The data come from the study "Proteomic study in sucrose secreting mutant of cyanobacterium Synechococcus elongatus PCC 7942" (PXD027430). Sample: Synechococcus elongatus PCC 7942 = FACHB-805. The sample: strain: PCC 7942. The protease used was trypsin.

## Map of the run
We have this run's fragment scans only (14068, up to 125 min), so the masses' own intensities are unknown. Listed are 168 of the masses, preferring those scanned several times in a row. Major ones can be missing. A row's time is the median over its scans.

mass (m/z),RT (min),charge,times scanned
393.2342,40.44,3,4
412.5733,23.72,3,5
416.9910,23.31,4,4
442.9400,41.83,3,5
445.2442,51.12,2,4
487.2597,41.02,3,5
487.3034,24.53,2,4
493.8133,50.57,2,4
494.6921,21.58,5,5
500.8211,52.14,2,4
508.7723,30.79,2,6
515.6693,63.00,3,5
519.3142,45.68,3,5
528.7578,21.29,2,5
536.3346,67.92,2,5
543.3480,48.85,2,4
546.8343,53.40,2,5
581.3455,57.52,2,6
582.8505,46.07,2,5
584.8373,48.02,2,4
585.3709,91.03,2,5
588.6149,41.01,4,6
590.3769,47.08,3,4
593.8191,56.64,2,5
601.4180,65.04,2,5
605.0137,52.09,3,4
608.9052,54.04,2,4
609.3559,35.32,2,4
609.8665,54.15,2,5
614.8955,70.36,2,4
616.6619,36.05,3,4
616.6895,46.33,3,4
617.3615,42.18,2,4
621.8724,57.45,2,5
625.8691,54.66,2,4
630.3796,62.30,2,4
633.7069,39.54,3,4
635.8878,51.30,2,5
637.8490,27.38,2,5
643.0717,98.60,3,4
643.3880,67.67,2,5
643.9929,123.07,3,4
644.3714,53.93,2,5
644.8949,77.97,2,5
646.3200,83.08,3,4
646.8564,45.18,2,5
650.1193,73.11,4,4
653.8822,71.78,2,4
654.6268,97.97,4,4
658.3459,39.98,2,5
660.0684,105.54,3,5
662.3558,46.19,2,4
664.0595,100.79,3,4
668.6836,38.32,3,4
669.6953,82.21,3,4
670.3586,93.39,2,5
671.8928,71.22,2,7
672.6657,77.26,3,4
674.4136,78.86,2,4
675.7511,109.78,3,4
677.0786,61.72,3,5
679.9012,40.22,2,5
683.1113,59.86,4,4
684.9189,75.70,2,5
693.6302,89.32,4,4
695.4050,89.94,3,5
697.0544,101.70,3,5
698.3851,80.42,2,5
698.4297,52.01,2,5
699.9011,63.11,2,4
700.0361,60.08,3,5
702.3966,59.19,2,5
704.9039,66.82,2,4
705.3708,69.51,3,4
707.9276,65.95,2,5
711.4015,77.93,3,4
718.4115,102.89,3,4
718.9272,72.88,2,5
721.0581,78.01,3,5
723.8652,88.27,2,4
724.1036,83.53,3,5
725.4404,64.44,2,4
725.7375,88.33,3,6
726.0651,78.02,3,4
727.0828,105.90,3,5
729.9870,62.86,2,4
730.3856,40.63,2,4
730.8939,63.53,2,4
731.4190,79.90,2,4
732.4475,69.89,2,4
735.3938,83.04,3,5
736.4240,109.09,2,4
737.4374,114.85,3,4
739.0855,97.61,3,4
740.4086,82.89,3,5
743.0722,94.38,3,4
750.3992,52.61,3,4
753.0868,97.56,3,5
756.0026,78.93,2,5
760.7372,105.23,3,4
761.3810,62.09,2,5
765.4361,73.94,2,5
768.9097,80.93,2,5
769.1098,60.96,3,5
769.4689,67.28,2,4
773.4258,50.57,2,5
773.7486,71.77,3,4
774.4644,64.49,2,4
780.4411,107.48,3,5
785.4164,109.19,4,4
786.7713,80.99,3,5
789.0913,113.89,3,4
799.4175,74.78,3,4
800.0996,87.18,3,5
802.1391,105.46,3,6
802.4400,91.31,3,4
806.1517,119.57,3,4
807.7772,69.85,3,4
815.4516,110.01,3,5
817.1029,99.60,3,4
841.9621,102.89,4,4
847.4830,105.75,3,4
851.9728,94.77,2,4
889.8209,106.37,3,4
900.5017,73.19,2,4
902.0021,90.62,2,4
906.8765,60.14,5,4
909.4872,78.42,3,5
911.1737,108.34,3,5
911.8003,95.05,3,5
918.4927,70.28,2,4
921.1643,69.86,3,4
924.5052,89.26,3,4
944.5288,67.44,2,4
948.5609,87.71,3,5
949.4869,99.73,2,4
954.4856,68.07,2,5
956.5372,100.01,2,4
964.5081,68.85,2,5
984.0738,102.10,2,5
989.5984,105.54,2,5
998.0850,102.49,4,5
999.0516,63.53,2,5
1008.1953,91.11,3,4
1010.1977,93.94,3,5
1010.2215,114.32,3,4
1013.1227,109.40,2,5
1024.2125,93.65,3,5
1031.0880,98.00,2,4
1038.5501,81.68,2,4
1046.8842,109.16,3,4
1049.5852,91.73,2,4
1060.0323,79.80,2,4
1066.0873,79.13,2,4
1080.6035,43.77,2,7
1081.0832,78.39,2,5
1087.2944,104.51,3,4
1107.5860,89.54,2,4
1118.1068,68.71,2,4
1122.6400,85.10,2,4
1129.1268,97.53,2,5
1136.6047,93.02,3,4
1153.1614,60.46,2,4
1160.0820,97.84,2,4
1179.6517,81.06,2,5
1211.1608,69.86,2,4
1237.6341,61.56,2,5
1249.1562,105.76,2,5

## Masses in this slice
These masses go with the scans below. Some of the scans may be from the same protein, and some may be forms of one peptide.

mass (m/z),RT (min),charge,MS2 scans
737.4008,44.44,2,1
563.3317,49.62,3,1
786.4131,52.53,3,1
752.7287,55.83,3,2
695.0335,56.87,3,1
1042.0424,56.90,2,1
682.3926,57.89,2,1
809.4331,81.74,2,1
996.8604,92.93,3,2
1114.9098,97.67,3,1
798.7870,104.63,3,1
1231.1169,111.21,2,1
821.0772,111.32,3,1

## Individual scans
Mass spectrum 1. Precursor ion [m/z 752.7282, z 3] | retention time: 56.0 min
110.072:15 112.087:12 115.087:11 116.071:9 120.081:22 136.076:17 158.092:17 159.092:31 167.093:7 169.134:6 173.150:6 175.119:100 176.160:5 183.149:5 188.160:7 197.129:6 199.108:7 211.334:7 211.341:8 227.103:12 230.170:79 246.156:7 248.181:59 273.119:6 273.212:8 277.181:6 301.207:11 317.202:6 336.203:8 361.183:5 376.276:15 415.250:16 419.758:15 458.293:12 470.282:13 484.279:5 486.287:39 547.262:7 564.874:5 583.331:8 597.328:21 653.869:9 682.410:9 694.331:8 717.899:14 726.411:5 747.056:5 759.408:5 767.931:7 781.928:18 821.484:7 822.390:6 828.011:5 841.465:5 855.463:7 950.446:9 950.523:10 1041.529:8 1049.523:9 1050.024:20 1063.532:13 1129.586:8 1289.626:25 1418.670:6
Hits:
1. (+229.16)-ANAPVREPEIQQFWADR (0.99)
Labelled peaks:
mz,ion
112.09,Imm-R-NH3
120.08,Imm-F
158.09,y1-NH3
159.09,Imm-W
169.13,internal PV-CO
175.12,y1
197.13,internal PV
199.11,internal EP-CO
227.10,internal EP
230.17,intact tag
273.12,y2-NH3
273.21,a1
301.21,b1
361.18,y3
415.25,b2
419.76,b6²⁺
458.29,a3
484.28,b7²⁺
486.29,b3
547.26,y4
597.33,b9²⁺
653.87,b10²⁺
682.41,b5
694.33,y5
717.90,b11²⁺
747.06,precursor-NH3³⁺
781.93,b12²⁺
821.48,b6-NH3
822.39,y6
855.46,b13²⁺
950.45,y7
950.52,b7-NH3
1041.53,b16²⁺
1063.53,y8
1289.63,y10
1418.67,y11

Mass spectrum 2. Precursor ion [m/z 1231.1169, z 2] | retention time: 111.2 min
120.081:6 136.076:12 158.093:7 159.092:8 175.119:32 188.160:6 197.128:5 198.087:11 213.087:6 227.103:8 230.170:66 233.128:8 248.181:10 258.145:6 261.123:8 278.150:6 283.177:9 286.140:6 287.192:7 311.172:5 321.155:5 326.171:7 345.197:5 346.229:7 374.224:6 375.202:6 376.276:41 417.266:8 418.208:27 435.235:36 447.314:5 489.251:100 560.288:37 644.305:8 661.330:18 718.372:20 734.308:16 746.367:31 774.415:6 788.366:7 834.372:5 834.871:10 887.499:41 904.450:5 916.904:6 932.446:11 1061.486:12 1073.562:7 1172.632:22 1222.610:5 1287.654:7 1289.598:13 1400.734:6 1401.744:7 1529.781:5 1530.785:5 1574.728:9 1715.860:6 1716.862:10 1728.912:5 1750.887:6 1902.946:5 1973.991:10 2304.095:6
Hits:
1. (+229.16)-GSDAWWELDVADLLPEPYR (0.99)
Labelled peaks:
mz,ion
136.08,Imm-Y
158.09,y1-NH3
159.09,Imm-W
175.12,y1
227.10,internal PE
230.17,intact tag
233.13,internal PY-CO
261.12,internal PY
286.14,internal DVA
287.19,b1
321.16,y2-NH3
346.23,a2
374.22,b2
418.21,y3-NH3
435.24,y3
489.25,b3
560.29,b4
644.31,y5-NH3
661.33,y5
718.37,a5
746.37,b5
774.42,y6
887.50,y7
904.45,a6
932.45,b6
1061.49,b7
1073.56,y9
1172.63,y10
1222.61,precursor-NH3²⁺
1287.65,y11
1289.60,b9
1400.73,y12
1401.74,y12 iso1
1529.78,y13
1530.79,y13 iso1
1574.73,b12
1715.86,y14
1716.86,y14 iso1

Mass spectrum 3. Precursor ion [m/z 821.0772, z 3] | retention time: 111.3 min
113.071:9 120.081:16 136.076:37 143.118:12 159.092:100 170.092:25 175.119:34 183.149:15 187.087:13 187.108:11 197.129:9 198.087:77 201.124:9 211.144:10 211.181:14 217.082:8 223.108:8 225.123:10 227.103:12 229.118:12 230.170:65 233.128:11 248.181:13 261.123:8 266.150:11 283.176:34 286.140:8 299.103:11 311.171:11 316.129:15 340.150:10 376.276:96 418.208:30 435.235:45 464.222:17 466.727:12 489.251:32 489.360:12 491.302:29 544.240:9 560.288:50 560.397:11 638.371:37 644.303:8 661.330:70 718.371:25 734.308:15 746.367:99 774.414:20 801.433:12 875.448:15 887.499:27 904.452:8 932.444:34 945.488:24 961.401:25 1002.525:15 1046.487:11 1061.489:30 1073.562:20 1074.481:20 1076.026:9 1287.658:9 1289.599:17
Same neutral mass as scan 2, in a different charge state and at about the same time. Shared peaks include that scan's b9, y1, y3, y5, y6, y7, y9 and y11.
Hits:
1. (+229.16)-GSDAWWELDVADLLPEPYR (0.99)
Labelled peaks:
mz,ion
136.08,Imm-Y
159.09,Imm-W
175.12,y1
183.15,internal LP-CO
201.12,internal LD-CO
211.14,internal LP
227.10,internal PE
229.12,internal LD
230.17,intact tag
233.13,internal PY-CO
261.12,internal PY
286.14,internal DVA
316.13,internal WE
418.21,y3-NH3
435.24,y3
489.25,b3
544.24,internal WELD
560.29,b4
644.30,y5-NH3
661.33,y5
718.37,a5
746.37,b5
774.41,y6
887.50,y7
904.45,a6
932.44,b6
1002.53,y8
1061.49,b7
1073.56,y9
1287.66,y11
1289.60,b9

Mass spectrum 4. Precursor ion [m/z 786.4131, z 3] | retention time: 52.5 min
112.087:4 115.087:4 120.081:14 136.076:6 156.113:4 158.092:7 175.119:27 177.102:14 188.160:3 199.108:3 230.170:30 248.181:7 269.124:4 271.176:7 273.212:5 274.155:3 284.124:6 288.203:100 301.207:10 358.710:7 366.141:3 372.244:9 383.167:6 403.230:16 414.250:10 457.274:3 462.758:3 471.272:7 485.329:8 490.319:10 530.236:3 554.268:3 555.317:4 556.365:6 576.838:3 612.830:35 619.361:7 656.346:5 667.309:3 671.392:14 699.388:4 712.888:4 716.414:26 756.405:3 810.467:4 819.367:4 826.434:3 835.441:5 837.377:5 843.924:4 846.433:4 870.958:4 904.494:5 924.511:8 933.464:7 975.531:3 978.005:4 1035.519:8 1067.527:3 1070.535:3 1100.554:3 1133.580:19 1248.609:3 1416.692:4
Hits:
1. (+229.16)-AALADRNPADSLSGTAVDDLR (0.99)
Labelled peaks:
mz,ion
112.09,Imm-R-NH3
158.09,y1-NH3
175.12,y1
230.17,intact tag
271.18,y2-NH3
273.21,a1
284.12,internal PAD
288.20,y2
301.21,b1
372.24,b2
403.23,y3
414.25,b6²⁺
462.76,b7-NH3²⁺
471.27,b7²⁺
485.33,b3
555.32,b9²⁺
556.37,b4
612.83,b10²⁺
656.35,b11²⁺
671.39,b5
712.89,b12²⁺
756.41,b13²⁺
810.47,b6-NH3
826.43,b15-H2O²⁺
835.44,b15²⁺
843.92,y16²⁺
846.43,y8
870.96,b16²⁺
924.51,b7-NH3
933.46,y9
978.01,b18²⁺
1035.52,b19²⁺
1133.58,y11
1248.61,y12
1416.69,y14

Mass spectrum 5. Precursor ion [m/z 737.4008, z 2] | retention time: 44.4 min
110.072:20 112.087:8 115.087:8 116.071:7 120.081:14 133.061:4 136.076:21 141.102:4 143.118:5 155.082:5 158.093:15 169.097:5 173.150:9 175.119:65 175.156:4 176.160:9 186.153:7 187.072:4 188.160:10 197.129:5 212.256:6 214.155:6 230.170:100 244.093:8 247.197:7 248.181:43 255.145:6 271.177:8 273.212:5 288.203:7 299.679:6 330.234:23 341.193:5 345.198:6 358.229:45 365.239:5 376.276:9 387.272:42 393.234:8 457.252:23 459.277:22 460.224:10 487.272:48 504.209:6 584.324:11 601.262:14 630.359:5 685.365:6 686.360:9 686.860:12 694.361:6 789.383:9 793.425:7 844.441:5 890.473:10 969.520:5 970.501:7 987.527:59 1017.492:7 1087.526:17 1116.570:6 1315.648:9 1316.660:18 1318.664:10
Hits:
1. (+229.16)-QEPPYGADVLR (0.99)
Labelled peaks:
mz,ion
112.09,Imm-R-NH3
136.08,Imm-Y
158.09,y1-NH3
175.12,y1
187.07,internal AD
230.17,intact tag
244.09,internal GAD
271.18,y2-NH3
288.20,y2
330.23,a1
358.23,b1
387.27,y3
459.28,a2
487.27,b2
504.21,internal PYGAD
584.32,b3
601.26,internal PPYGAD
630.36,y6
793.43,y7
844.44,b5
890.47,y8
969.52,y9-H2O
970.50,y9-NH3
987.53,y9
1087.53,b8
1116.57,y10

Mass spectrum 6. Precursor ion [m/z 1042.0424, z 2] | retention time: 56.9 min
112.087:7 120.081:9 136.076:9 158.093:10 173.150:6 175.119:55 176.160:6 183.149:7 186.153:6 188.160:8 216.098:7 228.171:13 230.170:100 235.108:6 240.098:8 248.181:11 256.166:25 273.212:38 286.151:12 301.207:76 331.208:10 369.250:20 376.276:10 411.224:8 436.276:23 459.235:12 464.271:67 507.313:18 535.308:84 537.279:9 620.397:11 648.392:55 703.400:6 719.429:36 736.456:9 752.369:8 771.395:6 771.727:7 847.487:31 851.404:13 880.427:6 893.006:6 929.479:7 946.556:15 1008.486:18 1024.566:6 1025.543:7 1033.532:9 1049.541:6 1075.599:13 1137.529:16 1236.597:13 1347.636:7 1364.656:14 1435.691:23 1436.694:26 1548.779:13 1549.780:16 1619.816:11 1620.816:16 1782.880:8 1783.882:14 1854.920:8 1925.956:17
Hits:
1. (+229.16)-AYALAQVEQQSQSFQR (0.99)
Labelled peaks:
mz,ion
112.09,Imm-R-NH3
120.08,Imm-F
136.08,Imm-Y
158.09,y1-NH3
175.12,y1
216.10,internal QS
230.17,intact tag
235.11,internal YA
256.17,internal ALA
273.21,a1
286.15,y2-NH3
301.21,b1
436.28,a2
464.27,b2
507.31,a3
535.31,b3
537.28,y4
620.40,a4
648.39,b4
719.43,b5
752.37,y6
847.49,b6
880.43,y7
946.56,b7
1008.49,y8
1033.53,precursor-NH3²⁺
1075.60,b8
1137.53,y9
1236.60,y10
1347.64,y11-NH3
1364.66,y11
1435.69,y12
1436.69,y12 iso1
1548.78,y13
1549.78,y13 iso1
1619.82,y14
1620.82,y14 iso1
1782.88,y15
1783.88,y15 iso1

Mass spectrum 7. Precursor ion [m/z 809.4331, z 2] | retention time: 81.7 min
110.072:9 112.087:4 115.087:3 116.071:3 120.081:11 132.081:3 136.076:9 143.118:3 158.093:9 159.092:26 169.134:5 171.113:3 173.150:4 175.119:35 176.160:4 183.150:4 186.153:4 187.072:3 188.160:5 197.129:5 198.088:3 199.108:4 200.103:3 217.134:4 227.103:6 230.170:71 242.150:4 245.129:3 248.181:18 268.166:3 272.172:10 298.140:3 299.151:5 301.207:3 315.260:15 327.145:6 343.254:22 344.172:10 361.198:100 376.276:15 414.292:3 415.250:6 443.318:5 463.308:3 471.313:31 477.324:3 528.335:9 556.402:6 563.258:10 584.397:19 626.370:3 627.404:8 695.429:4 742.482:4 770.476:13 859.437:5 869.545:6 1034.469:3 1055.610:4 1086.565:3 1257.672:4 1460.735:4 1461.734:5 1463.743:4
Hits:
1. (+229.16)-LQLWVADSDWR (0.99)
Labelled peaks:
mz,ion
112.09,Imm-R-NH3
143.12,internal VA-CO
158.09,y1-NH3
159.09,Imm-W
171.11,internal VA
175.12,y1
187.07,internal AD
230.17,intact tag
242.15,internal QL
315.26,a1
343.25,b1
344.17,y2-NH3
361.20,y2
443.32,a2
471.31,b2
556.40,a3
563.26,y4
584.40,b3
742.48,a4
770.48,b4
869.55,b5
1034.47,y8
1055.61,b7
1257.67,b9

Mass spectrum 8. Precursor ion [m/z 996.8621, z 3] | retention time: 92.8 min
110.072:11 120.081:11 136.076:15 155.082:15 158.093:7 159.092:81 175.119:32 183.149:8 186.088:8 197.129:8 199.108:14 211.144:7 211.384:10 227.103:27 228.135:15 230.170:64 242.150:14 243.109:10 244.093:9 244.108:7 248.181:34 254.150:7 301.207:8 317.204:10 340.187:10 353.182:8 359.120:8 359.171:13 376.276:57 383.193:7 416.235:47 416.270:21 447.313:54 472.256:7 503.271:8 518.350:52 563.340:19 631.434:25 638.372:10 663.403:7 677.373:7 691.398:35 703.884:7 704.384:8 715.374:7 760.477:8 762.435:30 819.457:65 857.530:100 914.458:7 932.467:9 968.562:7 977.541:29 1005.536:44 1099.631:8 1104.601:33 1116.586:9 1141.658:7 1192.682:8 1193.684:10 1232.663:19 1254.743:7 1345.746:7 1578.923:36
Hits:
1. (+229.16)-SVFQAGWVQLQDDWNQPELAAK(+229.16) (0.99)
Labelled peaks:
mz,ion
120.08,Imm-F
159.09,Imm-W
199.11,internal PE-CO
227.10,internal PE
228.14,internal VQ
230.17,intact tag
242.15,internal QL
243.11,internal NQ
244.09,internal QD
244.11,internal GW
317.20,b1
340.19,internal PEL
359.12,internal QDD
376.28,y1
416.27,b2
447.31,y2
518.35,y3
563.34,b3
631.43,y4
663.40,a4
691.40,b4
760.48,y5
762.44,b5
819.46,b6
857.53,y6
968.56,y7-NH3
977.54,a7
1005.54,b7
1099.63,y8
1104.60,b8
1232.66,b9
1345.75,b10
Probably mixed in: (+229.16)-ADPNLLTVILPQSLDR (2+, m/z 997.58): y1 175.12, b2 416.24, y6 715.37, y10 1141.66, y11 1254.74, y14 1578.92

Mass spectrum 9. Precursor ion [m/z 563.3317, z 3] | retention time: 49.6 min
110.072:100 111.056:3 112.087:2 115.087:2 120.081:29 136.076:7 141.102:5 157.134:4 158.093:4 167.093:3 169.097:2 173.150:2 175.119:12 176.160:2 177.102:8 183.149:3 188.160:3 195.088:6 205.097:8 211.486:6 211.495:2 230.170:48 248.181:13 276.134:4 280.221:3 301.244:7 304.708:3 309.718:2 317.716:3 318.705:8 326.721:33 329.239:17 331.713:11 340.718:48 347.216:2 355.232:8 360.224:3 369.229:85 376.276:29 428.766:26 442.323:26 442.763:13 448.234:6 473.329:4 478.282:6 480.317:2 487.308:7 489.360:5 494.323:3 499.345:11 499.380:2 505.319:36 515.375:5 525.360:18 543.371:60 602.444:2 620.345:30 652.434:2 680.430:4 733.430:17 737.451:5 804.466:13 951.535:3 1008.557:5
Hits:
1. (+229.16)-VLTHGFALDEK(+229.16) (0.99)
Labelled peaks:
mz,ion
110.07,Imm-H
120.08,Imm-F
167.09,internal HG-CO
177.10,internal GF-CO
195.09,internal HG
205.10,internal GF
230.17,intact tag
276.13,internal GFA
301.24,a1
329.24,b1
331.71,b4-H2O²⁺
340.72,b4²⁺
360.22,b5-H2O²⁺
369.23,b5²⁺
376.28,y1
442.32,b2
442.76,b6²⁺
478.28,b7²⁺
487.31,y2-H2O
505.32,y2
515.38,a3
525.36,b3-H2O
543.37,b3
620.35,y3
652.43,a4
680.43,b4
733.43,y4
737.45,b5
804.47,y5
951.54,y6
1008.56,y7

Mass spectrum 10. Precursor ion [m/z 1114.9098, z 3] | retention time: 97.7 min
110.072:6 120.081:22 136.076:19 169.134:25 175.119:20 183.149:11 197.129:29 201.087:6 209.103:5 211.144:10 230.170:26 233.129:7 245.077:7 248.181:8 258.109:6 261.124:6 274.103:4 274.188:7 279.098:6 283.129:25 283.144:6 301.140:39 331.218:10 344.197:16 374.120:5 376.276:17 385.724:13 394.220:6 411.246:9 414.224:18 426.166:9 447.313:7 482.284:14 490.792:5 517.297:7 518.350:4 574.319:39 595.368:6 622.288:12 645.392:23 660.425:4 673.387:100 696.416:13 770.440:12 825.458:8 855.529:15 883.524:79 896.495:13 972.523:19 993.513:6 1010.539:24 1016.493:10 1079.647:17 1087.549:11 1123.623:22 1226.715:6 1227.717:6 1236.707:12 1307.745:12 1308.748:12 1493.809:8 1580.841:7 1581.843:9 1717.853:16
Hits:
1. (+229.16)-TWGVPIPVFYDEESGEALLNAETIAHVR (0.99)
Labelled peaks:
mz,ion
110.07,Imm-H
120.08,Imm-F
136.08,Imm-Y
169.13,internal VP-CO
175.12,y1
183.15,internal PI-CO
197.13,internal VP
201.09,internal EA
209.10,internal AH
211.14,internal PI
230.17,intact tag
245.08,internal DE
258.11,internal GEA
274.10,internal ESG
274.19,y2
279.10,internal YD
331.22,b1
344.20,internal PVF
374.12,internal DEE
394.22,y3-NH3
411.25,y3
426.17,internal FYD
482.28,y4
517.30,b2
574.32,b3
595.37,y5
622.29,internal PVFYD
645.39,a4
673.39,b4
696.42,y6
770.44,b5
825.46,y7
855.53,a6
883.52,b6
896.50,y8
993.51,y9-NH3
1010.54,y9
1079.65,b8
1123.62,y10
1226.72,b9
1227.72,b9 iso1
1236.71,y11
1307.75,y12
1308.75,y12 iso1
1493.81,y14
1580.84,y15
1581.84,y15 iso1

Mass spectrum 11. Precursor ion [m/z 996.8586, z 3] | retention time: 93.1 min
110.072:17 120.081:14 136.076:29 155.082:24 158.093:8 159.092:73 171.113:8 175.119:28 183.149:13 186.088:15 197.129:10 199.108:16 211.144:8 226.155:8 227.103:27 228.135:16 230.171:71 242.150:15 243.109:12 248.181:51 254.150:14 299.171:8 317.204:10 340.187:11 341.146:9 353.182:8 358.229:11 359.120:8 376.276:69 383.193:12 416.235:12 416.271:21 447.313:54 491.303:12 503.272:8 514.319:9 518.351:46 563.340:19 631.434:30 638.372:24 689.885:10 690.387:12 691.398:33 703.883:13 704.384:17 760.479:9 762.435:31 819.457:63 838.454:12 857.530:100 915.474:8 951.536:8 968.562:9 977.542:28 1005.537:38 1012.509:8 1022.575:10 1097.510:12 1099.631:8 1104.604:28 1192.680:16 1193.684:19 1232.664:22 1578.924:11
The same precursor as scan 8 and at about the same time. Recurring here: scan 8's b9, y1, y2, y3, y4, y5, y6 and y8.
Hits:
1. (+229.16)-SVFQAGWVQLQDDWNQPELAAK(+229.16) (0.99)
Labelled peaks:
mz,ion
120.08,Imm-F
159.09,Imm-W
199.11,internal PE-CO
227.10,internal PE
228.14,internal VQ
230.17,intact tag
242.15,internal QL
243.11,internal NQ
317.20,b1
340.19,internal PEL
359.12,internal QDD
376.28,y1
416.27,b2
447.31,y2
518.35,y3
563.34,b3
631.43,y4
691.40,b4
760.48,y5
762.44,b5
819.46,b6
857.53,y6
968.56,y7-NH3
977.54,a7
1005.54,b7
1099.63,y8
1104.60,b8
1232.66,b9

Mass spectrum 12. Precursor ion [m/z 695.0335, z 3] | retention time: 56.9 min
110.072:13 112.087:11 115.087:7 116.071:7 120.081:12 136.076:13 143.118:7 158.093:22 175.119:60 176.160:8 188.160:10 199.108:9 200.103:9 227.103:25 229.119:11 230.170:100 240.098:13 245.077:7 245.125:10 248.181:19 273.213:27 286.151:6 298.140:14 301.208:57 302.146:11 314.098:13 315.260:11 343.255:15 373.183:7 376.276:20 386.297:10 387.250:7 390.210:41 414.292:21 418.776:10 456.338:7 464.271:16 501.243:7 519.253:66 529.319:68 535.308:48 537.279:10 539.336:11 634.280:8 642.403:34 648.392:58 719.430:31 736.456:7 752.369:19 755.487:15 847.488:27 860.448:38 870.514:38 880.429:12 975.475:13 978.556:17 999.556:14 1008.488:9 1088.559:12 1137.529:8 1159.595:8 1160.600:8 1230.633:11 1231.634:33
Same neutral mass as scan 6, in a different charge state and at about the same time. Recurring here: that scan's b5, b6, y1, y4, y6, y7, y8 and y9.
Hits:
1. (+229.16)-AYALAQVEQQSQSFQR (0.95)
Labelled peaks:
mz,ion
112.09,Imm-R-NH3
120.08,Imm-F
136.08,Imm-Y
158.09,y1-NH3
175.12,y1
230.17,intact tag
273.21,a1
286.15,y2-NH3
301.21,b1
464.27,b2
535.31,b3
537.28,y4
648.39,b4
719.43,b5
752.37,y6
847.49,b6
880.43,y7
1008.49,y8
1137.53,y9
Probably mixed in: (+229.16)-AIDLIDEAGSR (2+, m/z 694.88): y4 390.21, b2 414.29, y5 519.25, b3 529.32, y6 634.28, b4 642.40, b5 755.49, y8 860.45, b6 870.51, y9 975.48, b7 999.56, y10 1088.56

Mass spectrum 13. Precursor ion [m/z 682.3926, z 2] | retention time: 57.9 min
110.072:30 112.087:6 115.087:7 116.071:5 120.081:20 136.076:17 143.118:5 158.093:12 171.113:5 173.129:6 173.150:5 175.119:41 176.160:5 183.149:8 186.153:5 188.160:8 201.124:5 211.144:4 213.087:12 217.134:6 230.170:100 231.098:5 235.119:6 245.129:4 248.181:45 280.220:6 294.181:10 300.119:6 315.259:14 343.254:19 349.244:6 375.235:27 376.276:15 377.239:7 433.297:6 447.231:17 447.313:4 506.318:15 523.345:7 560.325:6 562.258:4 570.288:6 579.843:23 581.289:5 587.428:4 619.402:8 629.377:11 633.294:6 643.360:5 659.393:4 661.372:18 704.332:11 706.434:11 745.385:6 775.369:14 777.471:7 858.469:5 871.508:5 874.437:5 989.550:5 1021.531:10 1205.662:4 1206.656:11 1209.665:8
Hits:
1. (+229.16)-LYISAPDSLR (0.99)
Labelled peaks:
mz,ion
112.09,Imm-R-NH3
136.08,Imm-Y
158.09,y1-NH3
175.12,y1
230.17,intact tag
300.12,internal PDS
315.26,a1
343.25,b1
375.24,y3
506.32,b2
570.29,y5-NH3
619.40,b3
706.43,b4
745.39,y7
777.47,b5
858.47,y8
989.55,b7
1021.53,y9

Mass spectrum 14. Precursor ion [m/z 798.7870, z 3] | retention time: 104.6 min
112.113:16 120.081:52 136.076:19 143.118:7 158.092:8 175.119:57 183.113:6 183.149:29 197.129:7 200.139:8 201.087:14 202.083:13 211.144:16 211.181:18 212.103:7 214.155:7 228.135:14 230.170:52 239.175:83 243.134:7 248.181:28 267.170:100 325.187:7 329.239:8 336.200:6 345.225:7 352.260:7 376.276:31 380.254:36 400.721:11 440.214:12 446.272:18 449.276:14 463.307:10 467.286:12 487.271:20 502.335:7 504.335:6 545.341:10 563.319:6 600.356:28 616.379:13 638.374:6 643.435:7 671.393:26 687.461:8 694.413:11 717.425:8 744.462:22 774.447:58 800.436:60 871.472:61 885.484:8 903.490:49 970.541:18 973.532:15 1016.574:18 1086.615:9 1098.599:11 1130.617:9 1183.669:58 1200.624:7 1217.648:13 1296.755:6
Hits:
1. (+229.16)-QEIAEAVQLPLNDLETILR (0.99)
Labelled peaks:
mz,ion
158.09,y1-NH3
175.12,y1
230.17,intact tag
325.19,internal PLN
440.21,internal PLND
487.27,b2
502.34,y4
600.36,b3
671.39,b4
744.46,y6
800.44,b5
871.47,b6
970.54,b7
973.53,y8
1086.62,y9
1098.60,b8
1183.67,y10
1296.76,y11

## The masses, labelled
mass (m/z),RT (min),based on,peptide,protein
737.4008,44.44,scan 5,(+229.16)-QEPPYGADVLR,ileS
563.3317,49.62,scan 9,(+229.16)-VLTHGFALDEK(+229.16),ileS
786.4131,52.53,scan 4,(+229.16)-AALADRNPADSLSGTAVDDLR,ileS
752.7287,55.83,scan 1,(+229.16)-ANAPVREPEIQQFWADR,ileS
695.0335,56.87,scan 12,(+229.16)-AYALAQVEQQSQSFQR,ileS
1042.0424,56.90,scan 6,(+229.16)-AYALAQVEQQSQSFQR,ileS
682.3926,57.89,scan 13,(+229.16)-LYISAPDSLR,ileS
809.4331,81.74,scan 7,(+229.16)-LQLWVADSDWR,ileS
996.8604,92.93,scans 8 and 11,(+229.16)-SVFQAGWVQLQDDWNQPELAAK(+229.16),ileS
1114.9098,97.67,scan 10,(+229.16)-TWGVPIPVFYDEESGEALLNAETIAHVR,ileS
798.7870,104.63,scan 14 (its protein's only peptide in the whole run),(+229.16)-QEIAEAVQLPLNDLETILR,RNA polymerase sigma factor (Q31MY2) (rests on one peptide)
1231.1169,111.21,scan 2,(+229.16)-GSDAWWELDVADLLPEPYR,ileS
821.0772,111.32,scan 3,(+229.16)-GSDAWWELDVADLLPEPYR,ileS

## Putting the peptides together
- Scans 1, 2, 3, 4, 5, 6, 7, 8, 9, 10, 11, 12 and 13: 10 peptides of Isoleucine--tRNA ligase (ileS, Q5N1G1). These scans cover residues 22-38, 131-146, 470-497, 504-522, 592-602, 628-638, 747-756, 798-819 and 851-882 of its 954 residues.